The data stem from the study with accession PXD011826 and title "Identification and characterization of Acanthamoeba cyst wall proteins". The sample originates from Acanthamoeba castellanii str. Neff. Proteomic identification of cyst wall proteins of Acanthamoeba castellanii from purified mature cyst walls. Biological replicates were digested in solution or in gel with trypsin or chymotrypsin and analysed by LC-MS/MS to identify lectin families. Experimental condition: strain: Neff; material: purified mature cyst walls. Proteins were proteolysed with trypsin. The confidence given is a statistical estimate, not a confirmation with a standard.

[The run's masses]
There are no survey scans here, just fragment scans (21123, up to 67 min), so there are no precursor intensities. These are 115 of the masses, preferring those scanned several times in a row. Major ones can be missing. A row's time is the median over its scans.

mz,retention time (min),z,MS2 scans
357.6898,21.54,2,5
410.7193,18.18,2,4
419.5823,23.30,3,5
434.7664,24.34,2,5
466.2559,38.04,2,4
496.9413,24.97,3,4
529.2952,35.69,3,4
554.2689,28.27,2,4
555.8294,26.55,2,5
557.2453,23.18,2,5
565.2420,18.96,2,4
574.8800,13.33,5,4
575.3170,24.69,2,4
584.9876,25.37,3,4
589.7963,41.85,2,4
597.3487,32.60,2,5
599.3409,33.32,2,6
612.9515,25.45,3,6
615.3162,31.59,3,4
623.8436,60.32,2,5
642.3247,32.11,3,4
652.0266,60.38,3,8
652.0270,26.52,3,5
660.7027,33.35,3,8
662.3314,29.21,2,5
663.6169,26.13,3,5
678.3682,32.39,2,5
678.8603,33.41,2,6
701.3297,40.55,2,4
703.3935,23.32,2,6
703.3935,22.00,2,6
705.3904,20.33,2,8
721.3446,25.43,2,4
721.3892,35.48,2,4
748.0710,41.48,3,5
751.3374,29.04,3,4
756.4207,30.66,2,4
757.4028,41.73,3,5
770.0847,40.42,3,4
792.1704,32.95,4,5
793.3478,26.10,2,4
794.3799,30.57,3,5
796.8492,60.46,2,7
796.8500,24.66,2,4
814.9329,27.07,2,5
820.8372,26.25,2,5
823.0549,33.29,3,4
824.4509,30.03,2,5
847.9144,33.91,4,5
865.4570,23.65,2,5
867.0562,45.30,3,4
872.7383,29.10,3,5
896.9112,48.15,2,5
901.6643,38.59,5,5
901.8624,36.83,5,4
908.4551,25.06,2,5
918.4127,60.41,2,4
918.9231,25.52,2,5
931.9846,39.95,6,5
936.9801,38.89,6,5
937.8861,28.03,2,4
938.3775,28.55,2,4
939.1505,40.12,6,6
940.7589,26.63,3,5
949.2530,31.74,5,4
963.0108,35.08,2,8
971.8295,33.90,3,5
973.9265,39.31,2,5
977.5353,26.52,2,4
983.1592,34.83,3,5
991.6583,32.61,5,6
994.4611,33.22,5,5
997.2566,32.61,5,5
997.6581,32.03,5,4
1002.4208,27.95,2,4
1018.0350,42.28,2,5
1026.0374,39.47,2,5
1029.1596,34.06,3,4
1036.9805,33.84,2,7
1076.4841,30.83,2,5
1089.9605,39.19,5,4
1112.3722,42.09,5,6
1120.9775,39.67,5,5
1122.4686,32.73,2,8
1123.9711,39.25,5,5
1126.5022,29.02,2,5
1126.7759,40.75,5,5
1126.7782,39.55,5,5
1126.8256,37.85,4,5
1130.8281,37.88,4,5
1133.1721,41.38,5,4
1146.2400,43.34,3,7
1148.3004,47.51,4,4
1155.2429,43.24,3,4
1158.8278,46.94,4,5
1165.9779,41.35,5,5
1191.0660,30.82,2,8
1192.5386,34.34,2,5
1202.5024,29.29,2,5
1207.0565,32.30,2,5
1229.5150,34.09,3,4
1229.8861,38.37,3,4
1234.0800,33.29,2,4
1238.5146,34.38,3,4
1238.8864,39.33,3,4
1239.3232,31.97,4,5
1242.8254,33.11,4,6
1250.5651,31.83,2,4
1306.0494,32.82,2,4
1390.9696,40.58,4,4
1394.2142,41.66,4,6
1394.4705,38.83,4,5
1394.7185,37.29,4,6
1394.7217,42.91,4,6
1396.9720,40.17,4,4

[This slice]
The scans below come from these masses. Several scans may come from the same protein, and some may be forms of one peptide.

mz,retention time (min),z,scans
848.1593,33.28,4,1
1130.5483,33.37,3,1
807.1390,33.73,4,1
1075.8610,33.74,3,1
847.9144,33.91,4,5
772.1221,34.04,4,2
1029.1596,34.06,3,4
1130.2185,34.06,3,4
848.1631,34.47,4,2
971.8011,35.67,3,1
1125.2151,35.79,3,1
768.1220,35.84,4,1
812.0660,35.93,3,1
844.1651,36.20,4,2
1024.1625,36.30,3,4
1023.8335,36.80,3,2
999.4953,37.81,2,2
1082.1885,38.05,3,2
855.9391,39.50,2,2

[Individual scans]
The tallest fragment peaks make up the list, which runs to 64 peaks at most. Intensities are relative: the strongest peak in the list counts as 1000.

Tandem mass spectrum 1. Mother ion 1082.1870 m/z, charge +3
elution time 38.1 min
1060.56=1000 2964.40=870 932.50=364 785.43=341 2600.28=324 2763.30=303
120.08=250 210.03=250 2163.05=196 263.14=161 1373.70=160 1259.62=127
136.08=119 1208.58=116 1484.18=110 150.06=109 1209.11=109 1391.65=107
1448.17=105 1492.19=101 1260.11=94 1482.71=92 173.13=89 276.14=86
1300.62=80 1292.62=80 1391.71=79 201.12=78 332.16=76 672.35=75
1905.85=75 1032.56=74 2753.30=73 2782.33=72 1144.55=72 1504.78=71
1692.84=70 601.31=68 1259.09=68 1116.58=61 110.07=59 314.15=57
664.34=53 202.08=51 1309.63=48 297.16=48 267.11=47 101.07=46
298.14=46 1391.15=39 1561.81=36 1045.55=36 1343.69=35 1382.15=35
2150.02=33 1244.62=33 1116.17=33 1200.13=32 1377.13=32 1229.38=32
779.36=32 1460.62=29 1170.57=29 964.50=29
Labelled peaks: 1060.56 b_9 | 2964.40 b_27-H2O | 932.50 b_8 | 785.43 b_7 | 2600.28 b_24-H2O | 2763.30 b_25-H2O | 120.08 immonium F | 263.14 y_2 | 1373.70 b_12-H2O | 136.08 immonium Y | 1208.58 y_10 | 150.06 y_1 | 1391.65 b_25++ isotope | 1448.17 b_26++ | 1482.71 b_27-H2O++ | 173.13 int. SI-CO | 276.14 int. FQ | 1300.62 b_24-H2O++ | 1391.71 b_12 | 201.12 int. SI | 332.16 y_3-H2O | 672.35 b_6 | 1032.56 a_9 | 1504.78 b_13 | 1692.84 b_15 | 601.31 b_5 | 1259.09 b_23++ | 110.07 immonium H | 202.08 int. NS | 1309.63 b_24++ | 267.11 int. HE | 101.07 immonium Q | 298.14 int. APE | 1391.15 b_25++ | 1561.81 b_14 | 1382.15 b_25-H2O++ | 1244.62 b_11
Putative peptide: FRAPEALFQPSFLGMESAGIHETTYNSIM (high, 99%)
From: Actin-1, putative (ACA1_036280, L8HCZ7)

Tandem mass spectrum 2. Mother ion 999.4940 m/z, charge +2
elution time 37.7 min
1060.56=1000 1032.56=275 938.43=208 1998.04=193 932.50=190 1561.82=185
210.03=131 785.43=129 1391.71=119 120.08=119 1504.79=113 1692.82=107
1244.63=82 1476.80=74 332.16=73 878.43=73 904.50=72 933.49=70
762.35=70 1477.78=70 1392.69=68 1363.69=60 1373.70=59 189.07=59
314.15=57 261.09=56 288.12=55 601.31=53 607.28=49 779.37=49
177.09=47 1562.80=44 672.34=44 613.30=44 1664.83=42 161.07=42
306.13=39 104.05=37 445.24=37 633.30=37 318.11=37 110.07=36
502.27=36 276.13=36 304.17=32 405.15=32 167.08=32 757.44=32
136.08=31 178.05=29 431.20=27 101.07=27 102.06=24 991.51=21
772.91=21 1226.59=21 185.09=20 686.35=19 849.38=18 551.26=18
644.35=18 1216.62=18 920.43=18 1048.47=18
Relative to scan 1, the neutral mass is about 1246.57 Da lighter. The peaks in common include scan 1's b_6, b_7, b_8, b_9, b_11, b_12, b_13 and b_14.
Labelled peaks: 1060.56 b_9 | 1032.56 a_9 | 938.43 y_9 | 932.50 b_8 | 1561.82 b_14 | 785.43 b_7 | 1391.71 b_12 | 120.08 immonium F | 1504.79 b_13 | 1244.63 b_11 | 1476.80 a_13 | 332.16 int. PSF | 904.50 a_8 | 1373.70 b_12-H2O | 189.07 int. GM | 314.15 int. PSF-H2O | 261.09 int. ME | 288.12 y_3-H2O | 601.31 b_5 | 607.28 y_6 | 177.09 y_2 | 672.34 b_6 | 161.07 int. GM-CO | 306.13 y_3 | 104.05 immonium M | 445.24 int. PSFL | 633.30 int. PSFLGM | 318.11 int. GME | 502.27 int. PSFLG | 276.13 int. FQ | 304.17 b_2 | 405.15 int. GMES | 167.08 int. PS-H2O | 757.44 a_7 | 431.20 int. LGME | 101.07 immonium Q | 102.06 immonium E | 772.91 b_14-NH3++ | 185.09 int. PS | 686.35 int. PEALFQ | 644.35 a_6 | 920.43 y_9-H2O | 1048.47 y_10-H2O
Putative peptide: FRAPEALFQPSFLGMESA (high, 99%)
From: Actin-1, putative (ACA1_036280, L8HCZ7)

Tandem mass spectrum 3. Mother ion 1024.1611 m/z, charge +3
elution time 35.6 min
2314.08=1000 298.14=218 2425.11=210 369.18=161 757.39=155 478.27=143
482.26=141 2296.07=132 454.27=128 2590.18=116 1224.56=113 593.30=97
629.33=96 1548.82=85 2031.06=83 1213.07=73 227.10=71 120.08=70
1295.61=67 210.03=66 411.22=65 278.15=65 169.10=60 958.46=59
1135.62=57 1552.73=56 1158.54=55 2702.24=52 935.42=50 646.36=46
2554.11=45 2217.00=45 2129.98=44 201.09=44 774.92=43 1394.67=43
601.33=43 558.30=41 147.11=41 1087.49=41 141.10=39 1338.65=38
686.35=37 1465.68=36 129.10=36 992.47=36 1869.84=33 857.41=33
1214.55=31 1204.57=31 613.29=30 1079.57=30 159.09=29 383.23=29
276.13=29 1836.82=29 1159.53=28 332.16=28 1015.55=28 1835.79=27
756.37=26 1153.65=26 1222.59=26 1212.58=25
Labelled peaks: 2314.08 y_21 | 298.14 b_3 | 2425.11 y_22-NH3 | 369.18 b_4 | 757.39 b_7 | 478.27 y_4 | 482.26 b_5 | 2296.07 y_21-H2O | 454.27 a_5 | 1224.56 y_10 | 593.30 y_5 | 629.33 b_6 | 1213.07 y_22-NH3++ | 227.10 int. PE | 120.08 immonium F | 411.22 int. PEAL | 278.15 y_2 | 169.10 b_2 | 958.46 y_8 | 1552.73 y_14 | 935.42 y_17++ | 2217.00 y_20 | 2129.98 y_19 | 201.09 int. EA | 1394.67 y_12 | 601.33 a_6 | 558.30 int. PEALF | 147.11 y_1 | 1087.49 y_9 | 141.10 a_2 | 686.35 int. PEALFQ | 129.10 y_1-H2O | 1869.84 y_17 | 857.41 y_7 | 276.13 int. FQ | 332.16 int. PSF | 756.37 y_6
Putative peptide: APEALFQPSFLGMESAGIHETTYN[Deamidated]SIMK (high, 99%)
From: Actin-1, putative (ACA1_036280, L8HCZ7)

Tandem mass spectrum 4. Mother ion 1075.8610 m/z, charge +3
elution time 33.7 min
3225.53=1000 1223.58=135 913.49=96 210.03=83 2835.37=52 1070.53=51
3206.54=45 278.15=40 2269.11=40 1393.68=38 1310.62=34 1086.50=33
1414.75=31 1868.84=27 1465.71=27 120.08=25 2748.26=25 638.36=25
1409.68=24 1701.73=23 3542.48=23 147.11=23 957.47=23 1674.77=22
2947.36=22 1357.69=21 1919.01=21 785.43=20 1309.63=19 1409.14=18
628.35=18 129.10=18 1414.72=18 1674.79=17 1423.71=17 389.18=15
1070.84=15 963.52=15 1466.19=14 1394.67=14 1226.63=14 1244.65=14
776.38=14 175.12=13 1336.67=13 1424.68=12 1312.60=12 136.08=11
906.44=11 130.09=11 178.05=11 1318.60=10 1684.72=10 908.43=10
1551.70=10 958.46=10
Labelled peaks: 1223.58 y_10 | 913.49 b_8 | 2835.37 b_26 | 1070.53 b_20++ | 278.15 y_2 | 2269.11 b_21 | 1393.68 y_12 | 1086.50 y_9 | 1414.75 b_13 | 1868.84 y_17 | 1465.71 b_27-H2O++ | 120.08 immonium F | 2748.26 b_25 | 638.36 b_6 | 1409.68 b_26-NH3++ | 147.11 y_1 | 957.47 y_8 | 785.43 b_7 | 1409.14 b_26-H2O++ | 129.10 y_1-H2O | 1466.19 b_27-NH3++ | 1226.63 b_11-H2O | 1244.65 b_11 | 776.38 y_14++ | 1336.67 y_11 | 136.08 immonium Y | 906.44 y_16++ | 130.09 y_1-NH3 | 908.43 b_17-NH3++
Putative peptide: RAPEALFQPSFLGMESAGIHETTYNSIMK (high, 99%)
From: Actin-1, putative (ACA1_036280, L8HCZ7)

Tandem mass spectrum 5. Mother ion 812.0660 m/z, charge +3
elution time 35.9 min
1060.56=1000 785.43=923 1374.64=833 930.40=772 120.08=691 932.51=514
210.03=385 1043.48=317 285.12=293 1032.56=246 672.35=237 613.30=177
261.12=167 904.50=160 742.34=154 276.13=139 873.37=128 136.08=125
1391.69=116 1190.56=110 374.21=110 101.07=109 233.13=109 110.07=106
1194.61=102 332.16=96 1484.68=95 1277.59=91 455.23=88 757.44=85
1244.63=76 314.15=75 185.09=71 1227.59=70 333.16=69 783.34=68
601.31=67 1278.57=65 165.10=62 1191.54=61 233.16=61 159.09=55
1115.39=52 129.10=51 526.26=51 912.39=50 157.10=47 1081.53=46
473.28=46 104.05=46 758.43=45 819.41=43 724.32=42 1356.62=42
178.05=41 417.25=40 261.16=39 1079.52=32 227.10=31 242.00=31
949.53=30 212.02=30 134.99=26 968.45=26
Against scan 2, this peptide measures about 436.20 Da heavier. Shared peaks include that scan's b_5, b_6, b_7, b_9 and b_11. Shifted by that mass: scan 2's y_2 to 613.30 (y_6 here), y_3 to 742.34 (y_7 here), y_6 to 1043.48 (y_10 here), y_9 to 1374.64 (y_13 here).
Labelled peaks: 1060.56 b_9 | 785.43 b_7 | 1374.64 y_13 | 930.40 y_9 | 120.08 immonium F | 1043.48 y_10 | 285.12 y_2 | 1032.56 a_9 | 672.35 b_6 | 613.30 y_6 | 742.34 y_7 | 276.13 int. FQ | 873.37 y_8 | 1190.56 y_11 | 101.07 immonium Q | 110.07 immonium H | 332.16 int. PSF | 1484.68 y_14-H2O | 1277.59 y_12 | 455.23 y_4 | 1244.63 b_11 | 314.15 int. PSF-H2O | 185.09 int. PS | 601.31 b_5 | 233.16 int. LF-CO | 526.26 y_5 | 912.39 y_9-H2O | 157.10 int. PS-CO | 104.05 immonium M | 724.32 y_7-H2O | 1356.62 y_13-H2O | 261.16 int. LF | 227.10 int. PE
Putative peptide: FRAPEALFQPSFLGMESAGIHE (high, 99%)
From: Actin-1, putative (ACA1_036280, L8HCZ7)

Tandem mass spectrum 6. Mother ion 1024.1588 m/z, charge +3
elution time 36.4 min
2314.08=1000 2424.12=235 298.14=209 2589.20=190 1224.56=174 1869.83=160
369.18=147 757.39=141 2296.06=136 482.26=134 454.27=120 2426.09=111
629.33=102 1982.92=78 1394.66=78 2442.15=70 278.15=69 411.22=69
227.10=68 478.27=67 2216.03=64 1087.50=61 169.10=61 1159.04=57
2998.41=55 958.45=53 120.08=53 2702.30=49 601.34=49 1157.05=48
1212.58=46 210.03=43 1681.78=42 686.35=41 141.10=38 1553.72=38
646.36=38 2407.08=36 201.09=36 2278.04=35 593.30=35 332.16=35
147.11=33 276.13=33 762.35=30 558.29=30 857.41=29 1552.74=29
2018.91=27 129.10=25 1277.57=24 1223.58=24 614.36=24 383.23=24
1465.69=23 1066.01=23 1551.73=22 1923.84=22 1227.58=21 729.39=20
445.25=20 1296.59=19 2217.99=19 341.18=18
The same precursor as scan 3. The peaks in common include that scan's y_7, y_8, y_9, y_10, y_12, y_14, y_17 and y_21.
Labelled peaks: 2314.08 y_21 | 2424.12 y_22-H2O | 298.14 b_3 | 2589.20 y_23 | 1224.56 y_10 | 1869.83 y_17 | 369.18 b_4 | 757.39 b_7 | 2296.06 y_21-H2O | 482.26 b_5 | 454.27 a_5 | 629.33 b_6 | 1982.92 y_18 | 1394.66 y_12 | 2442.15 y_22 | 278.15 y_2 | 411.22 int. PEAL | 227.10 int. PE | 478.27 y_4 | 1087.50 y_9 | 169.10 b_2 | 958.45 y_8 | 120.08 immonium F | 2702.30 y_24 | 601.34 a_6 | 1212.58 y_22-H2O++ | 1681.78 y_15 | 686.35 int. PEALFQ | 141.10 a_2 | 201.09 int. EA | 593.30 y_5 | 332.16 int. PSF | 147.11 y_1 | 276.13 int. FQ | 558.29 int. PEALF | 857.41 y_7 | 1552.74 y_14 | 129.10 y_1-H2O | 1465.69 y_13 | 729.39 a_7 | 341.18 a_4
Putative peptide: APEALFQPSFLGMESAGIHETTYN[Deamidated]SIMK (high, 99%)
From: Actin-1, putative (ACA1_036280, L8HCZ7)

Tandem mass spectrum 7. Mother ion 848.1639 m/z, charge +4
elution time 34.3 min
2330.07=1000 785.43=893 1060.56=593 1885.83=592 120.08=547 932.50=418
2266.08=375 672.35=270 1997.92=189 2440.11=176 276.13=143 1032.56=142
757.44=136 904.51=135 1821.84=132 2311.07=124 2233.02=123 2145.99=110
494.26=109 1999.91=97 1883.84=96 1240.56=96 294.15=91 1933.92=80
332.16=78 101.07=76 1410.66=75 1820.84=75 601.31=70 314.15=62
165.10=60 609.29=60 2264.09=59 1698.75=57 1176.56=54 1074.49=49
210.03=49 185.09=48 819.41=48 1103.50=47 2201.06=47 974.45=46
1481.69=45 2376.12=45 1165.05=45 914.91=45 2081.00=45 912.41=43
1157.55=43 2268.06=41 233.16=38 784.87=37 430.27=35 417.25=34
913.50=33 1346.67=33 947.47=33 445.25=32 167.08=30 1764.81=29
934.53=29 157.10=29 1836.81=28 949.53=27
Compared with scan 1, the neutral mass is about 145.09 Da heavier. Recurring here: that scan's b_5, b_6, b_7, b_8 and b_9.
Labelled peaks: 2330.07 y_21 | 785.43 b_7 | 1060.56 b_9 | 1885.83 y_17 | 120.08 immonium F | 932.50 b_8 | 2266.08 y_21-CH4SO | 672.35 b_6 | 2440.11 y_22-H2O | 276.13 int. FQ | 1032.56 a_9 | 757.44 a_7 | 904.51 a_8 | 1821.84 y_17-CH4SO | 2233.02 y_20 | 2145.99 y_19 | 494.26 y_4 | 1240.56 y_10 | 294.15 y_2 | 332.16 int. PSF | 101.07 immonium Q | 1410.66 y_12 | 601.31 b_5 | 314.15 int. PSF-H2O | 609.29 y_5 | 1176.56 y_10-CH4SO | 185.09 int. PS | 1103.50 y_9 | 974.45 y_8 | 1481.69 y_13 | 914.91 y_16++ | 784.87 y_14++ | 430.27 y_4-CH4SO | 445.25 int. PSFL | 167.08 int. PS-H2O | 1764.81 y_16-CH4SO | 157.10 int. PS-CO
Putative peptide: FRAPEALFQPSFLGMESAGIHETTYN[Deamidated]SIM[Oxidation]K (high, 99%)
From: Actin-1, putative (ACA1_036280, L8HCZ7)

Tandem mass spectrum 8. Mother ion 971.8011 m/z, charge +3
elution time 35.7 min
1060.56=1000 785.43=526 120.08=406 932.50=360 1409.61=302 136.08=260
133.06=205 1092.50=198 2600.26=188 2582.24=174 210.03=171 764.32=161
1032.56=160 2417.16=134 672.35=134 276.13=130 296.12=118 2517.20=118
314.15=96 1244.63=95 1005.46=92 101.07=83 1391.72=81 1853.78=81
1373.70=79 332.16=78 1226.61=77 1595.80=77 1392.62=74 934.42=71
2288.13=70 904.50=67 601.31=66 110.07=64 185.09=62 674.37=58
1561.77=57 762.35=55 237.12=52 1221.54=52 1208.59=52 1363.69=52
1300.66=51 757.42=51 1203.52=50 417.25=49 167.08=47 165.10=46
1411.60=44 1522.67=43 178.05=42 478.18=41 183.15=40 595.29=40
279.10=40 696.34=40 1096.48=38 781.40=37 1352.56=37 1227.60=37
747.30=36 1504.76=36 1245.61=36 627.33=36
Compared with scan 1, the neutral mass is about 331.16 Da lighter. Shared peaks include scan 1's b_5, b_6, b_7, b_8, b_9, b_11 and b_12.
Labelled peaks: 1060.56 b_9 | 785.43 b_7 | 120.08 immonium F | 932.50 b_8 | 1409.61 y_13 | 136.08 immonium Y | 133.06 y_1 | 1092.50 y_10 | 2600.26 b_24-H2O | 764.32 y_6 | 1032.56 a_9 | 672.35 b_6 | 276.13 int. FQ | 296.12 y_2 | 2517.20 b_23 | 314.15 int. PSF-H2O | 1244.63 b_11 | 1005.46 y_9 | 101.07 immonium Q | 1391.72 b_12 | 1373.70 b_12-H2O | 332.16 int. PSF | 934.42 y_8 | 601.31 b_5 | 110.07 immonium H | 185.09 int. PS | 1221.54 y_11 | 1208.59 b_22++ | 1300.66 b_24-H2O++ | 1203.52 y_11-H2O | 167.08 int. PS-H2O | 1522.67 y_14 | 279.10 y_2-NH3 | 1352.56 y_12 | 747.30 y_6-NH3
Putative peptide: FRAPEALFQPSFLGMESAGIHETTYN (high, 99%)
From: Actin-1, putative (ACA1_036280, L8HCZ7)

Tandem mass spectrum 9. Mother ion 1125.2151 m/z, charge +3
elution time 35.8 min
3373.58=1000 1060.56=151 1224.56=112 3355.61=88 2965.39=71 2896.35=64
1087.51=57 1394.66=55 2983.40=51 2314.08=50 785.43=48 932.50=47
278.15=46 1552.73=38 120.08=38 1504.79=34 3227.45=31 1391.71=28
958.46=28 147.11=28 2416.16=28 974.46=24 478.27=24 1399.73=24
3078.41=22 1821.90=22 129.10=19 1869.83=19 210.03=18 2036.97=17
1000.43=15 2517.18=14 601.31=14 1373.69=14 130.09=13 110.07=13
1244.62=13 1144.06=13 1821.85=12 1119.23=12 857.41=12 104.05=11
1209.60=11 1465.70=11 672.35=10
Against scan 7, the neutral mass is about 16.00 Da lighter. Recurring here: scan 7's b_5, b_6, b_7, b_8 and b_9. Moved by the same mass: scan 7's y_2 to 278.15, y_4 to 478.27, y_8 to 958.46, y_9 to 1087.51, y_10 to 1224.56.
Labelled peaks: 1060.56 b_9 | 1224.56 y_10 | 2965.39 b_27-H2O | 2896.35 b_26 | 1087.51 y_9 | 1394.66 y_12 | 2983.40 b_27 | 2314.08 y_21 | 785.43 b_7 | 932.50 b_8 | 278.15 y_2 | 1552.73 y_14 | 120.08 immonium F | 1504.79 b_13 | 1391.71 b_12 | 958.46 y_8 | 147.11 y_1 | 2416.16 b_22 | 478.27 y_4 | 1821.90 b_16 | 129.10 y_1-H2O | 1869.83 y_17 | 2036.97 b_19 | 601.31 b_5 | 1373.69 b_12-H2O | 130.09 y_1-NH3 | 110.07 immonium H | 1244.62 b_11 | 1144.06 b_21++ | 1119.23 parent-H2O+++ | 857.41 y_7 | 104.05 immonium M | 1465.70 y_13 | 672.35 b_6
Putative peptide: FRAPEALFQPSFLGMESAGIHETTYN[Deamidated]SIMK (fairly high, 95%)
From: Actin-1, putative (ACA1_036280, L8HCZ7)

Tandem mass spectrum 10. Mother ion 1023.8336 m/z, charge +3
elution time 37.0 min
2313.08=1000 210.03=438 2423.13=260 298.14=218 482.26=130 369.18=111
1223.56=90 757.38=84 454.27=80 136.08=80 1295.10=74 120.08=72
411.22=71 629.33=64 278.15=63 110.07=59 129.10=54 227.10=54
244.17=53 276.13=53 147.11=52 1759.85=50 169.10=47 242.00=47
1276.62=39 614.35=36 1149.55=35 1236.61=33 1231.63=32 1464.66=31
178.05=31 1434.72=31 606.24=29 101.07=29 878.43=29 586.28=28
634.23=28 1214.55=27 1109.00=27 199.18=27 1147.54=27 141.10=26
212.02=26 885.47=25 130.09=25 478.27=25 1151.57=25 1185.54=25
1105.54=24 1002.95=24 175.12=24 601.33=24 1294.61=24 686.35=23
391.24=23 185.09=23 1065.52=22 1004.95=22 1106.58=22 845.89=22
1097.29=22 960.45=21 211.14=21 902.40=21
Relative to scan 6, the neutral mass is about 0.98 Da lighter. The peaks in common include that scan's b_3, b_4, b_5, b_6, b_7, y_1, y_2 and y_4. Shifted by that mass: scan 6's y_21 to 2313.08.
Labelled peaks: 2313.08 y_21 | 2423.13 y_22-H2O | 298.14 b_3 | 482.26 b_5 | 369.18 b_4 | 1223.56 y_10 | 757.38 b_7 | 454.27 a_5 | 136.08 immonium Y | 120.08 immonium F | 411.22 int. PEAL | 629.33 b_6 | 278.15 y_2 | 110.07 immonium H | 129.10 y_1-H2O | 227.10 int. PE | 276.13 int. FQ | 147.11 y_1 | 169.10 b_2 | 1149.55 b_22-NH3++ | 101.07 immonium Q | 141.10 a_2 | 130.09 y_1-NH3 | 478.27 y_4 | 601.33 a_6 | 1294.61 y_23++ | 686.35 int. PEALFQ | 391.24 y_3 | 185.09 int. PS
Putative peptide: APEALFQPSFLGMESAGIHETTYNSIMK (fairly high, 90%)
From: Actin-1, putative (ACA1_036280, L8HCZ7)

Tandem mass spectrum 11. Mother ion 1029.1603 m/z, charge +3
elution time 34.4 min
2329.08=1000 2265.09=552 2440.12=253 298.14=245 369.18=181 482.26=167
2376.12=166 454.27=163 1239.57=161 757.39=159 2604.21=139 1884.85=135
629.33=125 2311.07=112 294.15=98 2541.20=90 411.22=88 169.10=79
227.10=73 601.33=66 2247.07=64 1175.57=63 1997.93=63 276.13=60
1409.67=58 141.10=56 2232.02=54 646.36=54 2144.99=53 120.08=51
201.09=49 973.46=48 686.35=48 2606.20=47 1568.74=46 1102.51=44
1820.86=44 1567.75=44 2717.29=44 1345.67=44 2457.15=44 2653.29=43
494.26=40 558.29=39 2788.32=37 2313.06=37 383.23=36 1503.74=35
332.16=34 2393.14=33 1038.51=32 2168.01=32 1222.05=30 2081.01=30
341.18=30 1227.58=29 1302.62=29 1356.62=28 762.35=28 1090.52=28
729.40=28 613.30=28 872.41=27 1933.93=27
Against scan 10, the neutral mass is about 15.98 Da heavier. Shared peaks include that scan's b_2, b_3, b_4, b_5, b_6 and b_7. Moved by the same mass: scan 10's y_21 to 2329.08.
Labelled peaks: 2329.08 y_21 | 2265.09 y_21-CH4SO | 2440.12 y_22-NH3 | 298.14 b_3 | 369.18 b_4 | 482.26 b_5 | 454.27 a_5 | 1239.57 y_10 | 757.39 b_7 | 2604.21 y_23 | 1884.85 y_17 | 629.33 b_6 | 2311.07 y_21-H2O | 294.15 y_2 | 411.22 int. PEAL | 169.10 b_2 | 227.10 int. PE | 601.33 a_6 | 1175.57 y_10-CH4SO | 1997.93 y_18 | 276.13 int. FQ | 1409.67 y_12 | 141.10 a_2 | 2232.02 y_20 | 2144.99 y_19 | 120.08 immonium F | 201.09 int. EA | 973.46 y_8 | 686.35 int. PEALFQ | 1568.74 y_14 isotope | 1102.51 y_9 | 1820.86 y_17-CH4SO | 1567.75 y_14 | 2717.29 y_24 | 1345.67 y_12-CH4SO | 2457.15 y_22 | 2653.29 y_24-CH4SO | 494.26 y_4 | 558.29 int. PEALF | 2788.32 y_25 | 1503.74 y_14-CH4SO | 332.16 int. PSF | 2393.14 y_22-CH4SO | 1038.51 y_9-CH4SO | 2081.01 y_19-CH4SO | 341.18 a_4 | 729.40 a_7 | 872.41 y_7 | 1933.93 y_18-CH4SO
Putative peptide: APEALFQPSFLGMESAGIHETTYNSIM[Oxidation]K (high, 99%)
From: Actin-1, putative (ACA1_036280, L8HCZ7)

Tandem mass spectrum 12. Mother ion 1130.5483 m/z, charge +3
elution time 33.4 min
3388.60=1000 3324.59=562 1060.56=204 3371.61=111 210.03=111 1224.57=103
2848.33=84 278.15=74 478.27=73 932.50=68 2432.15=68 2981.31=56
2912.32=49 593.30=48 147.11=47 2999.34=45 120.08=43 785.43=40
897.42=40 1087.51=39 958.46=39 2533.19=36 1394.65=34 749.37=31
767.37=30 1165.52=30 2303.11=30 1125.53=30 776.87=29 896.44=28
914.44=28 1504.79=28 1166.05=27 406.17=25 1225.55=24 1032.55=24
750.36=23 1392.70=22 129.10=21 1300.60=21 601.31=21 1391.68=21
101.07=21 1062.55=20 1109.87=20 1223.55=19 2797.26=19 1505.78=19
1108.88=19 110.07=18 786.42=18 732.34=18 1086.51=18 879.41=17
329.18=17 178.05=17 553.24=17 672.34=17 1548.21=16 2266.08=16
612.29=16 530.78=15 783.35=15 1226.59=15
The same neutral mass as scan 7, at another charge. A modification may sit on another residue here, which would move the fragments between the two sites. The peaks in common include scan 7's b_5, b_6, b_7, b_8 and b_9.
Labelled peaks: 1060.56 b_9 | 1224.57 y_10 | 278.15 y_2 | 478.27 y_4 | 932.50 b_8 | 2432.15 b_22 | 2912.32 b_26 | 593.30 y_5 | 147.11 y_1 | 2999.34 b_27 | 120.08 immonium F | 785.43 b_7 | 1087.51 y_9 | 958.46 y_8 | 2533.19 b_23 | 1394.65 y_12 | 1165.52 y_21++ | 2303.11 b_21 | 776.87 y_14++ | 1504.79 b_13 | 129.10 y_1-H2O | 601.31 b_5 | 101.07 immonium Q | 110.07 immonium H | 329.18 int. SAGI | 672.34 b_6 | 1548.21 b_28-NH3++ | 2266.08 y_21-CH4SO | 530.78 b_9++
Putative peptide: FRAPEALFQPSFLGM[Oxidation]ESAGIHETTYN[Deamidated]SIMK (high, 99%)
From: Actin-1, putative (ACA1_036280, L8HCZ7)

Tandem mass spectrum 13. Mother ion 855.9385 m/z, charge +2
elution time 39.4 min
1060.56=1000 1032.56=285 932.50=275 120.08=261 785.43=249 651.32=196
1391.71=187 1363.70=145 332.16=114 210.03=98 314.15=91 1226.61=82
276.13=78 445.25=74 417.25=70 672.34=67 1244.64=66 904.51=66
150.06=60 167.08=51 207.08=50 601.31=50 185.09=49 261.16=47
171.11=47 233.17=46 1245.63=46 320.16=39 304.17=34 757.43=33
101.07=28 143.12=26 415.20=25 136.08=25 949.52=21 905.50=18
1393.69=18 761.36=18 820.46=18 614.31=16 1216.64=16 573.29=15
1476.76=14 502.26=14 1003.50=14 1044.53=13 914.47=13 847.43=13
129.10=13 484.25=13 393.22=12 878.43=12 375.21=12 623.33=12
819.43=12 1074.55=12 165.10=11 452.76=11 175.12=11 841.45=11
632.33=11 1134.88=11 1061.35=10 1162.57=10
Relative to scan 2, this peptide measures about 287.11 Da lighter. The peaks in common include scan 2's b_5, b_6, b_7, b_8, b_9, b_11 and b_12. Moved by the same mass: that scan's y_6 to 320.16 (y_3 here), y_9 to 651.32 (y_6 here).
Labelled peaks: 1060.56 b_9 | 1032.56 a_9 | 932.50 b_8 | 120.08 immonium F | 785.43 b_7 | 651.32 y_6 | 1391.71 b_12 | 332.16 int. PSF | 314.15 int. PSF-H2O | 276.13 int. FQ | 445.25 int. PSFL | 672.34 b_6 | 1244.64 b_11 | 904.51 a_8 | 150.06 y_1 | 167.08 int. PS-H2O | 207.08 y_2 | 601.31 b_5 | 185.09 int. PS | 261.16 int. LF | 171.11 int. LG | 233.17 int. LF-CO | 320.16 y_3 | 101.07 immonium Q | 143.12 int. LG-CO | 761.36 y_7-H2O | 614.31 b_11-NH3++ | 1216.64 a_11 | 502.26 int. PSFLG | 847.43 parent-NH3++ | 393.22 b_7++ | 375.21 b_3
Putative peptide: FRAPEALFQPSFLGM (high, 99%)
From: Actin-1, putative (ACA1_036280, L8HCZ7)

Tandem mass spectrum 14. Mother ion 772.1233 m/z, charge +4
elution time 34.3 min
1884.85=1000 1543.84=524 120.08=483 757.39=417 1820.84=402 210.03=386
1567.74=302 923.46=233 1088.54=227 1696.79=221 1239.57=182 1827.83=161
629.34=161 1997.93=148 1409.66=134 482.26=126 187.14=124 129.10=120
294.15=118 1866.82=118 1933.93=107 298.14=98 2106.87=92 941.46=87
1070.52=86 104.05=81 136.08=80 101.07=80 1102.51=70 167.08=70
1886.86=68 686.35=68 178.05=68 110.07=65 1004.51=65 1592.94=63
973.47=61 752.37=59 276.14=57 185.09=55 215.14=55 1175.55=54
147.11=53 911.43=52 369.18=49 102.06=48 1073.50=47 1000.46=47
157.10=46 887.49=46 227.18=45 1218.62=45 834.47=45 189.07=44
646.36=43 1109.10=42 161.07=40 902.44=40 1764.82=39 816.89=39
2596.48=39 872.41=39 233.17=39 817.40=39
Same neutral mass as scan 11, in a different charge state and at about the same time. Recurring here: that scan's y_2, y_8, y_9, y_10, y_12, y_14, y_17 and y_18.
Labelled peaks: 1884.85 y_17 | 120.08 immonium F | 757.39 b_7 | 1820.84 y_17-CH4SO | 1567.74 y_14 | 923.46 b_9-H2O | 1088.54 b_10 | 1696.79 y_15 | 1239.57 y_10 | 1827.83 y_16 | 629.34 b_6 | 1997.93 y_18 | 1409.66 y_12 | 482.26 b_5 | 129.10 y_1-H2O | 294.15 y_2 | 1866.82 y_17-H2O | 1933.93 y_18-CH4SO | 298.14 b_3 | 104.05 immonium M | 136.08 immonium Y | 101.07 immonium Q | 1102.51 y_9 | 167.08 int. PS-H2O | 686.35 int. PEALFQ | 110.07 immonium H | 973.47 y_8 | 276.14 y_2-H2O | 185.09 int. PS | 147.11 y_1 | 369.18 b_4 | 102.06 immonium E | 157.10 int. PS-CO | 189.07 int. GM | 161.07 int. GM-CO
Putative peptide: APEALFQPSFLGMESAGIHETTYNSIM[Oxidation]K (high, 98%)
From: Actin-1, putative (ACA1_036280, L8HCZ7)

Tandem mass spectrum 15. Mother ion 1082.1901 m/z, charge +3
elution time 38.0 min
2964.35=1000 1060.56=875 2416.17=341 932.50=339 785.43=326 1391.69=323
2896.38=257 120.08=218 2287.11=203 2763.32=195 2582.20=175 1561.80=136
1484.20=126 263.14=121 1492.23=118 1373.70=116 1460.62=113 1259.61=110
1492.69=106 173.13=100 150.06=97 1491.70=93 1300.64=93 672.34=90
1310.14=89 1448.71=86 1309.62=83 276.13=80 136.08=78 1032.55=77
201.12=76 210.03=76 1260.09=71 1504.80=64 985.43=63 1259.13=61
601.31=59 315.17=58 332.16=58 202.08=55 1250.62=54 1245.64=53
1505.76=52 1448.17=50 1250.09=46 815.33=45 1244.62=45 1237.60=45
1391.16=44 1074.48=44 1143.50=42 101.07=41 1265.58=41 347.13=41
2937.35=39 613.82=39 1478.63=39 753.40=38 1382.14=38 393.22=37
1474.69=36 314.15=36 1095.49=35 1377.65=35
Same precursor as scan 1 and at about the same time. The peaks in common include that scan's b_12, b_13, b_14, b_24++, b_25++, b_26++, y_1 and y_2.
Labelled peaks: 2964.35 b_27-H2O | 1060.56 b_9 | 2416.17 b_22 | 932.50 b_8 | 785.43 b_7 | 1391.69 b_12 | 120.08 immonium F | 2287.11 b_21 | 2763.32 b_25-H2O | 1561.80 b_14 | 263.14 y_2 | 1373.70 b_12-H2O | 173.13 int. SI-CO | 150.06 y_1 | 1491.70 b_27++ | 1300.64 b_24-H2O++ | 672.34 b_6 | 1309.62 b_24++ | 276.13 int. FQ | 136.08 immonium Y | 201.12 int. SI | 1504.80 b_13 | 1259.13 b_23++ | 601.31 b_5 | 315.17 int. NSI | 332.16 y_3-H2O | 202.08 int. NS | 1250.62 b_23-NH3++ | 1448.17 b_26++ | 1250.09 b_23-H2O++ | 1391.16 b_25++ | 101.07 immonium Q | 1265.58 y_11 | 613.82 b_11-H2O++ | 393.22 b_7++ | 1095.49 y_9
Putative peptide: FRAPEALFQPSFLGMESAGIHETTYNSIM (high, 99%)
From: Actin-1, putative (ACA1_036280, L8HCZ7)

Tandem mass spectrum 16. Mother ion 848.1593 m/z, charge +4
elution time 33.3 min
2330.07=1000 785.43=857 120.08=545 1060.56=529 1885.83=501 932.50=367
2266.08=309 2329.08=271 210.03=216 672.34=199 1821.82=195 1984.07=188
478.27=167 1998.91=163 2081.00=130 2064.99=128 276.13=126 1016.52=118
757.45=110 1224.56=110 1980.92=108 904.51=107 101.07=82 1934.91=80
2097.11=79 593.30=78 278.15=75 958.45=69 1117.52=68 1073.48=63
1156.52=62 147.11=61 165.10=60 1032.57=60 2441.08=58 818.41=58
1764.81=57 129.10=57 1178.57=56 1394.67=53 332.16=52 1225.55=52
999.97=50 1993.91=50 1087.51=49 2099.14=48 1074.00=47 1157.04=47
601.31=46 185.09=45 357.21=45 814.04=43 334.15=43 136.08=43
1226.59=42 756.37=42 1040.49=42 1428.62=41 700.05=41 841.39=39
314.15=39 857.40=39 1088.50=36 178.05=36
The same neutral mass as scan 12, at another charge and at about the same time. Shared peaks include that scan's y_1, y_2, y_4, y_5, y_8, y_9, y_10 and y_12.
Labelled peaks: 2330.07 y_21 | 785.43 b_7 | 120.08 immonium F | 1060.56 b_9 | 1885.83 y_17 | 932.50 b_8 | 2266.08 y_21-CH4SO | 672.34 b_6 | 478.27 y_4 | 1998.91 y_18 | 276.13 int. FQ | 1224.56 y_10 | 1980.92 y_18-H2O | 904.51 a_8 | 101.07 immonium Q | 1934.91 y_18-CH4SO | 593.30 y_5 | 278.15 y_2 | 958.45 y_8 | 1073.48 y_19++ | 1156.52 y_21-H2O++ | 147.11 y_1 | 1032.57 a_9 | 2441.08 y_22-NH3 | 1764.81 y_16-CH4SO | 129.10 y_1-H2O | 1394.67 y_12 | 332.16 int. PSF | 999.97 y_18++ | 1087.51 y_9 | 1157.04 y_21-NH3++ | 601.31 b_5 | 185.09 int. PS | 136.08 immonium Y | 756.37 y_6 | 841.39 y_15++ | 314.15 int. PSF-H2O | 857.40 y_7
Putative peptide: FRAPEALFQPSFLGM[Oxidation]ESAGIHETTYN[Deamidated]SIMK (high, 99%)
From: Actin-1, putative (ACA1_036280, L8HCZ7)

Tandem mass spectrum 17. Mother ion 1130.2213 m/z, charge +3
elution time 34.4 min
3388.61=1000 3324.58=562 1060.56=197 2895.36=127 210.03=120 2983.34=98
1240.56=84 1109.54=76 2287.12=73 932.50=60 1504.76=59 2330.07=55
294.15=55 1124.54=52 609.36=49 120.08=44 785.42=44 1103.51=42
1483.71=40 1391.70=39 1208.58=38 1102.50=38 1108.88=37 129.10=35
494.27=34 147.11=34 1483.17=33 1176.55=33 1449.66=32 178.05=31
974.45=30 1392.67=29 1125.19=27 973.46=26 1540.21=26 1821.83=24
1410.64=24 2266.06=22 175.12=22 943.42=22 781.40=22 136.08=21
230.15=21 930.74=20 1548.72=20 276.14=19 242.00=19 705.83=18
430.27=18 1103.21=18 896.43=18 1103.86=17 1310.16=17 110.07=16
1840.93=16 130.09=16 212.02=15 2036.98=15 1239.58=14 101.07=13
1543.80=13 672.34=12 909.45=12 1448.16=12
Relative to scan 16, the neutral mass is about 0.97 Da lighter. Shared peaks include that scan's b_6, b_7, b_8, b_9 and y_1.
Labelled peaks: 3388.61 parent | 1060.56 b_9 | 2895.36 b_26 | 2287.12 b_21 | 932.50 b_8 | 294.15 y_2 | 1124.54 parent-NH3+++ | 120.08 immonium F | 785.42 b_7 | 1103.51 y_9 isotope | 1391.70 b_12 | 1208.58 b_22++ | 1102.50 y_9 | 1108.88 parent-CH4SO+++ | 129.10 y_1-H2O | 494.27 y_4 | 147.11 y_1 | 1483.17 b_27-NH3++ | 973.46 y_8 | 781.40 b_14++ | 136.08 immonium Y | 230.15 y_2-CH4SO | 276.14 y_2-H2O | 430.27 y_4-CH4SO | 110.07 immonium H | 130.09 y_1-NH3 | 2036.98 b_19 | 1239.58 y_10 | 101.07 immonium Q | 1543.80 b_14-H2O | 672.34 b_6
Putative peptide: FRAPEALFQPSFLGMESAGIHETTYNSIM[Oxidation]K (fairly high, 90%)
From: Actin-1, putative (ACA1_036280, L8HCZ7)

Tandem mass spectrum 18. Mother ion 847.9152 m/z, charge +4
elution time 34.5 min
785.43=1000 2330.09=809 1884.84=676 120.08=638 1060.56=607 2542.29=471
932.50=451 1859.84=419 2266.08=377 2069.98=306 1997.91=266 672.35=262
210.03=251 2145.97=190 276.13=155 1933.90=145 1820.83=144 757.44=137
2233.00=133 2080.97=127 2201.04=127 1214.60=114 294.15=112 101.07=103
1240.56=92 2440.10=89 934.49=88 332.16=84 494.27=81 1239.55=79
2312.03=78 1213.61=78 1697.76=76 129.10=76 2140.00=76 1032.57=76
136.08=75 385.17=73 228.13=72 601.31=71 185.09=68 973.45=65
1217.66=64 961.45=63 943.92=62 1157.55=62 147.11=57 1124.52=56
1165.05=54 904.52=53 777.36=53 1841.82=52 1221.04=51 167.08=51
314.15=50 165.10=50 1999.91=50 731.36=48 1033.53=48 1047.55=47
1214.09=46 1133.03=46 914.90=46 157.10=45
Same neutral mass as scan 17, at another charge and at about the same time. Recurring here: scan 17's b_6, b_7, b_8, b_9, y_1, y_2 and y_4.
Labelled peaks: 785.43 b_7 | 1884.84 y_17 | 120.08 immonium F | 1060.56 b_9 | 932.50 b_8 | 1997.91 y_18 | 672.35 b_6 | 276.13 int. FQ | 757.44 a_7 | 294.15 y_2 | 101.07 immonium Q | 1240.56 y_10 isotope | 2440.10 y_22-NH3 | 332.16 int. PSF | 494.27 y_4 | 1239.55 y_10 | 129.10 y_1-H2O | 1032.57 a_9 | 136.08 immonium Y | 601.31 b_5 | 185.09 int. PS | 147.11 y_1 | 1165.05 y_21++ | 167.08 int. PS-H2O | 157.10 int. PS-CO
Putative peptide: FRAPEALFQPSFLGMESAGIHETTYNSIM[Oxidation]K (fairly high, 90%)
From: Actin-1, putative (ACA1_036280, L8HCZ7)

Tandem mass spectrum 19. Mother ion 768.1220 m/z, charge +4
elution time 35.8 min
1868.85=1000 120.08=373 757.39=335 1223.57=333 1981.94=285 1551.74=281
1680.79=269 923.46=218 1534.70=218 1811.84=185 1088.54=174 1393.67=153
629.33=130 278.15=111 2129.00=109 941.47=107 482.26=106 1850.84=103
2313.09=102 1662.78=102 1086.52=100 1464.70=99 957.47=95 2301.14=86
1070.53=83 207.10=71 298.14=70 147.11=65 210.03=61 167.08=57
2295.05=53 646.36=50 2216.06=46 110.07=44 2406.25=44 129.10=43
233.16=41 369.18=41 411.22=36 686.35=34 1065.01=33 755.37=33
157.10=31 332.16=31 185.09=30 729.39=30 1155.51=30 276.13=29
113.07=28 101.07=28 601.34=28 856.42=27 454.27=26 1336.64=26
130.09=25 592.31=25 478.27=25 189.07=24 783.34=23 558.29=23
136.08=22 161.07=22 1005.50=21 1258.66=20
The same neutral mass as scan 10, at another charge. Recurring here: scan 10's b_5, b_6, b_7, y_1, y_2, y_4, y_10 and y_21.
Labelled peaks: 1868.85 y_17 | 120.08 immonium F | 757.39 b_7 | 1223.57 y_10 | 1981.94 y_18 | 1551.74 y_14 | 1680.79 y_15 | 923.46 b_9-H2O | 1811.84 y_16 | 1088.54 b_10 | 1393.67 y_12 | 629.33 b_6 | 278.15 y_2 | 2129.00 y_19 | 941.47 b_9 | 482.26 b_5 | 1850.84 y_17-H2O | 2313.09 y_21 | 1662.78 y_15-H2O | 1086.52 y_9 | 957.47 y_8 | 1070.53 b_10-H2O | 298.14 b_3 | 147.11 y_1 | 167.08 int. PS-H2O | 2216.06 y_20 | 110.07 immonium H | 129.10 y_1-H2O | 369.18 b_4 | 411.22 int. PEAL | 686.35 int. PEALFQ | 1065.01 y_19++ | 755.37 y_6 | 157.10 int. PS-CO | 332.16 int. PSF | 185.09 int. PS | 729.39 a_7 | 276.13 int. FQ | 101.07 immonium Q | 601.34 a_6 | 856.42 y_7 | 454.27 a_5 | 130.09 y_1-NH3 | 592.31 y_5 | 478.27 y_4 | 189.07 int. GM | 558.29 int. PEALF | 136.08 immonium Y | 161.07 int. GM-CO | 1258.66 b_12
Putative peptide: APEALFQPSFLGMESAGIHETTYNSIMK (high, 98%)
From: Actin-1, putative (ACA1_036280, L8HCZ7)

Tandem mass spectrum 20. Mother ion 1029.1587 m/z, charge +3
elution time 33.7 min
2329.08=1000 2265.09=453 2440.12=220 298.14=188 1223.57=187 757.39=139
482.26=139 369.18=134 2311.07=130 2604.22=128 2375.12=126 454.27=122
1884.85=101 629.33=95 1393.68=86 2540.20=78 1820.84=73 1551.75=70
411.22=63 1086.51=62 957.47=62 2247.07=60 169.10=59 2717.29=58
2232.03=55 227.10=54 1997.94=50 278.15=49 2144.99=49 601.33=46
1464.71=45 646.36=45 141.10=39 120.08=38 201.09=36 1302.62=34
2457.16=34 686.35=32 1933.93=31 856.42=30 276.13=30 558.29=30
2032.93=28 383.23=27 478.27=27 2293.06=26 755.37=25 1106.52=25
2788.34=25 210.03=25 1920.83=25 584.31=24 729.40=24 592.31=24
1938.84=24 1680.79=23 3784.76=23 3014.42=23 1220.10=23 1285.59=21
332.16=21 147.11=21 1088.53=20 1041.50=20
The same precursor as scan 11. A modification may sit on another residue here, which would move the fragments between the two sites. Recurring here: scan 11's y_18, y_19, y_20, y_21, y_22, y_23, y_24 and y_25.
Labelled peaks: 2329.08 y_21 | 2265.09 y_21-CH4SO | 2440.12 y_22-NH3 | 298.14 b_3 | 1223.57 y_10 | 757.39 b_7 | 482.26 b_5 | 369.18 b_4 | 2311.07 y_21-H2O | 2604.22 y_23 | 454.27 a_5 | 1884.85 y_17 | 629.33 b_6 | 1393.68 y_12 | 2540.20 y_23-CH4SO | 1820.84 y_17-CH4SO | 1551.75 y_14 | 411.22 int. PEAL | 1086.51 y_9 | 957.47 y_8 | 169.10 b_2 | 2717.29 y_24 | 2232.03 y_20 | 227.10 int. PE | 1997.94 y_18 | 278.15 y_2 | 2144.99 y_19 | 601.33 a_6 | 1464.71 y_13 | 141.10 a_2 | 120.08 immonium F | 201.09 int. EA | 1302.62 y_23++ | 2457.16 y_22 | 686.35 int. PEALFQ | 1933.93 y_18-CH4SO | 856.42 y_7 | 276.13 int. FQ | 558.29 int. PEALF | 478.27 y_4 | 755.37 y_6 | 1106.52 b_21-H2O++ | 2788.34 y_25 | 729.40 a_7 | 592.31 y_5 | 1680.79 y_15 | 3014.42 y_27 | 332.16 int. PSF | 147.11 y_1 | 1088.53 b_10
Putative peptide: APEALFQPSFLGM[Oxidation]ESAGIHETTYNSIMK (high, 99%)
From: Actin-1, putative (ACA1_036280, L8HCZ7)

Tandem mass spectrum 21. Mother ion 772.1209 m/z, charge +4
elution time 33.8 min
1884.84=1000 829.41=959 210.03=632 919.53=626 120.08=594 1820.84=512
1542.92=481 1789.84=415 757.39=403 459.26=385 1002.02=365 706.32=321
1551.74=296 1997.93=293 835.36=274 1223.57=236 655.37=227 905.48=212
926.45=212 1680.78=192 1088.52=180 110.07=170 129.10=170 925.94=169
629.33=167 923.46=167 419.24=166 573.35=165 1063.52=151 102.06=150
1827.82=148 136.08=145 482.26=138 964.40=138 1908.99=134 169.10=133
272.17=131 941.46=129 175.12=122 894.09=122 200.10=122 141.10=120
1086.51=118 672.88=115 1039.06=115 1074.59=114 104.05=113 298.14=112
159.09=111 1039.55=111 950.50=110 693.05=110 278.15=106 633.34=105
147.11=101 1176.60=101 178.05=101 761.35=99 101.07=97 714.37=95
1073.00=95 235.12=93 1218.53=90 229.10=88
The same neutral mass as scan 20, in a different charge state and at about the same time. Shared peaks include that scan's y_1, y_2, y_9, y_10, y_14, y_15, y_17 and y_18.
Labelled peaks: 1884.84 y_17 | 120.08 immonium F | 1820.84 y_17-CH4SO | 757.39 b_7 | 1551.74 y_14 | 1997.93 y_18 | 1223.57 y_10 | 1680.78 y_15 | 110.07 immonium H | 129.10 y_1-H2O | 629.33 b_6 | 923.46 b_9-H2O | 102.06 immonium E | 1827.82 y_16 | 136.08 immonium Y | 482.26 b_5 | 169.10 b_2 | 941.46 b_9 | 141.10 a_2 | 1086.51 y_9 | 104.05 immonium M | 298.14 b_3 | 278.15 y_2 | 147.11 y_1 | 101.07 immonium Q | 1073.00 y_19++
Putative peptide: APEALFQPSFLGM[Oxidation]ESAGIHETTYNSIMK (high, 99%)
From: Actin-1, putative (ACA1_036280, L8HCZ7)

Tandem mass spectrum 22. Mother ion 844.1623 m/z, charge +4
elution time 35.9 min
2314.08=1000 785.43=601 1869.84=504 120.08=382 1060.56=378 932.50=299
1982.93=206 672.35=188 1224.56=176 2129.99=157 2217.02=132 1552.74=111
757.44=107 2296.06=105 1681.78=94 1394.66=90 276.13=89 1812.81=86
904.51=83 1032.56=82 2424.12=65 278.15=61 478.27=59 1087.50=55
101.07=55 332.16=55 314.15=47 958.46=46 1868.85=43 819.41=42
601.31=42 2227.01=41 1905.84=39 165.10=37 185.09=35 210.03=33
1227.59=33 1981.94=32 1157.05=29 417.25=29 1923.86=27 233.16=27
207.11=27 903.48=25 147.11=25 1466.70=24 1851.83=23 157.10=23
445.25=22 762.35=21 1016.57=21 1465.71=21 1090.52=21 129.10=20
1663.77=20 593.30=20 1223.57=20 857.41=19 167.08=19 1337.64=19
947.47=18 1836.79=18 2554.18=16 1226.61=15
Same neutral mass as scan 9, at another charge and at about the same time. The peaks in common include scan 9's y_8, y_9, y_10, y_12, y_13, y_14, y_17 and y_21.
Labelled peaks: 2314.08 y_21 | 785.43 b_7 | 1869.84 y_17 | 120.08 immonium F | 1060.56 b_9 | 932.50 b_8 | 1982.93 y_18 | 672.35 b_6 | 1224.56 y_10 | 2129.99 y_19 | 2217.02 y_20 | 1552.74 y_14 | 757.44 a_7 | 2296.06 y_21-H2O | 1681.78 y_15 | 1394.66 y_12 | 276.13 int. FQ | 1812.81 y_16 | 904.51 a_8 | 1032.56 a_9 | 2424.12 y_22-H2O | 278.15 y_2 | 478.27 y_4 | 1087.50 y_9 | 101.07 immonium Q | 332.16 int. PSF | 314.15 int. PSF-H2O | 958.46 y_8 | 601.31 b_5 | 185.09 int. PS | 147.11 y_1 | 1466.70 y_13 isotope | 1851.83 y_17-H2O | 157.10 int. PS-CO | 445.25 int. PSFL | 1465.71 y_13 | 129.10 y_1-H2O | 1663.77 y_15-H2O | 593.30 y_5 | 857.41 y_7 | 167.08 int. PS-H2O | 1337.64 y_11
Putative peptide: FRAPEALFQPSFLGMESAGIHETTYN[Deamidated]SIMK (high, 99%)
From: Actin-1, putative (ACA1_036280, L8HCZ7)

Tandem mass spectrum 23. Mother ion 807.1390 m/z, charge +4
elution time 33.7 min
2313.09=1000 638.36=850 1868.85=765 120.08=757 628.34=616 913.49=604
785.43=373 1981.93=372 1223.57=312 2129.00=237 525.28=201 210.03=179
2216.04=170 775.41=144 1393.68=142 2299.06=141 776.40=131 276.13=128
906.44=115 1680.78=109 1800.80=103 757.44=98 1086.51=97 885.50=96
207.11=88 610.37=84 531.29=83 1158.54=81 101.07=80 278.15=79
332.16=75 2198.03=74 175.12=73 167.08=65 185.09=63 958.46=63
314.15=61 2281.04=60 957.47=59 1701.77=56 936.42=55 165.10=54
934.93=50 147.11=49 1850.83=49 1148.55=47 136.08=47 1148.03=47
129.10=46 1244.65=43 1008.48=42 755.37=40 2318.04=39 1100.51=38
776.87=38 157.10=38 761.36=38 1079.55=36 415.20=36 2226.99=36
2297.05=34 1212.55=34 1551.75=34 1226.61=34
The same neutral mass as scan 4, in a different charge state and at about the same time. The peaks in common include scan 4's b_11, y_1, y_2, y_8, y_9, y_10, y_12 and y_17.
Labelled peaks: 2313.09 y_21 | 638.36 b_6 | 1868.85 y_17 | 120.08 immonium F | 913.49 b_8 | 785.43 b_7 | 1981.93 y_18 | 1223.57 y_10 | 2129.00 y_19 | 525.28 b_5 | 2216.04 y_20 | 1393.68 y_12 | 276.13 int. FQ | 1680.78 y_15 | 1086.51 y_9 | 885.50 a_8 | 610.37 a_6 | 101.07 immonium Q | 278.15 y_2 | 332.16 int. PSF | 2198.03 y_20-H2O | 167.08 int. PS-H2O | 185.09 int. PS | 314.15 int. PSF-H2O | 957.47 y_8 | 934.93 y_17++ | 147.11 y_1 | 1850.83 y_17-H2O | 136.08 immonium Y | 129.10 y_1-H2O | 1244.65 b_11 | 755.37 y_6 | 157.10 int. PS-CO | 1551.75 y_14
Putative peptide: RAPEALFQPSFLGMESAGIHETTYNSIMK (fairly high, 90%)
From: Actin-1, putative (ACA1_036280, L8HCZ7)

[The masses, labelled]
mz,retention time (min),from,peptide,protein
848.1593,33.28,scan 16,FRAPEALFQPSFLGM[Oxidation]ESAGIHETTYN[Deamidated]SIMK,"Actin-1, putative (L8HCZ7)"
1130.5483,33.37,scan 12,FRAPEALFQPSFLGM[Oxidation]ESAGIHETTYN[Deamidated]SIMK,"Actin-1, putative (L8HCZ7)"
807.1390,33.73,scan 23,RAPEALFQPSFLGMESAGIHETTYNSIMK,"Actin-1, putative (L8HCZ7)"
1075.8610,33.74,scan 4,RAPEALFQPSFLGMESAGIHETTYNSIMK,"Actin-1, putative (L8HCZ7)"
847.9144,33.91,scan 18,FRAPEALFQPSFLGMESAGIHETTYNSIM[Oxidation]K,"Actin-1, putative (L8HCZ7)"
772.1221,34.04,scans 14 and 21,APEALFQPSFLGM[Oxidation]ESAGIHETTYNSIMK,"Actin-1, putative (L8HCZ7)"
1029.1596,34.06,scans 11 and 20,APEALFQPSFLGM[Oxidation]ESAGIHETTYNSIMK,"Actin-1, putative (L8HCZ7)"
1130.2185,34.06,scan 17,FRAPEALFQPSFLGMESAGIHETTYNSIM[Oxidation]K,"Actin-1, putative (L8HCZ7)"
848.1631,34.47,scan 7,FRAPEALFQPSFLGMESAGIHETTYN[Deamidated]SIM[Oxidation]K,"Actin-1, putative (L8HCZ7)"
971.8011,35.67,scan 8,FRAPEALFQPSFLGMESAGIHETTYN,"Actin-1, putative (L8HCZ7)"
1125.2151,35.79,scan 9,FRAPEALFQPSFLGMESAGIHETTYN[Deamidated]SIMK,"Actin-1, putative (L8HCZ7)"
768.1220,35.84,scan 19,APEALFQPSFLGMESAGIHETTYNSIMK,"Actin-1, putative (L8HCZ7)"
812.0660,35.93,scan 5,FRAPEALFQPSFLGMESAGIHE,"Actin-1, putative (L8HCZ7)"
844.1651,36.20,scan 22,FRAPEALFQPSFLGMESAGIHETTYN[Deamidated]SIMK,"Actin-1, putative (L8HCZ7)"
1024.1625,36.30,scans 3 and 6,APEALFQPSFLGMESAGIHETTYN[Deamidated]SIMK,"Actin-1, putative (L8HCZ7)"
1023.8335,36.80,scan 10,APEALFQPSFLGMESAGIHETTYNSIMK,"Actin-1, putative (L8HCZ7)"
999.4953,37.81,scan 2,FRAPEALFQPSFLGMESA,"Actin-1, putative (L8HCZ7)"
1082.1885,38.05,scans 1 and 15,FRAPEALFQPSFLGMESAGIHETTYNSIM,"Actin-1, putative (L8HCZ7)"
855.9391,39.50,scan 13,FRAPEALFQPSFLGM,"Actin-1, putative (L8HCZ7)"

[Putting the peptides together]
- Scans 1, 2, 3, 4, 5, 6, 7, 8, 9, 10, 11, 12, 13, 14, 15, 16, 17, 18, 19, 20, 21, 22 and 23: 8 peptides of Actin-1, putative (ACA1_036280, L8HCZ7). These scans cover residues 255-284 of its 375 residues.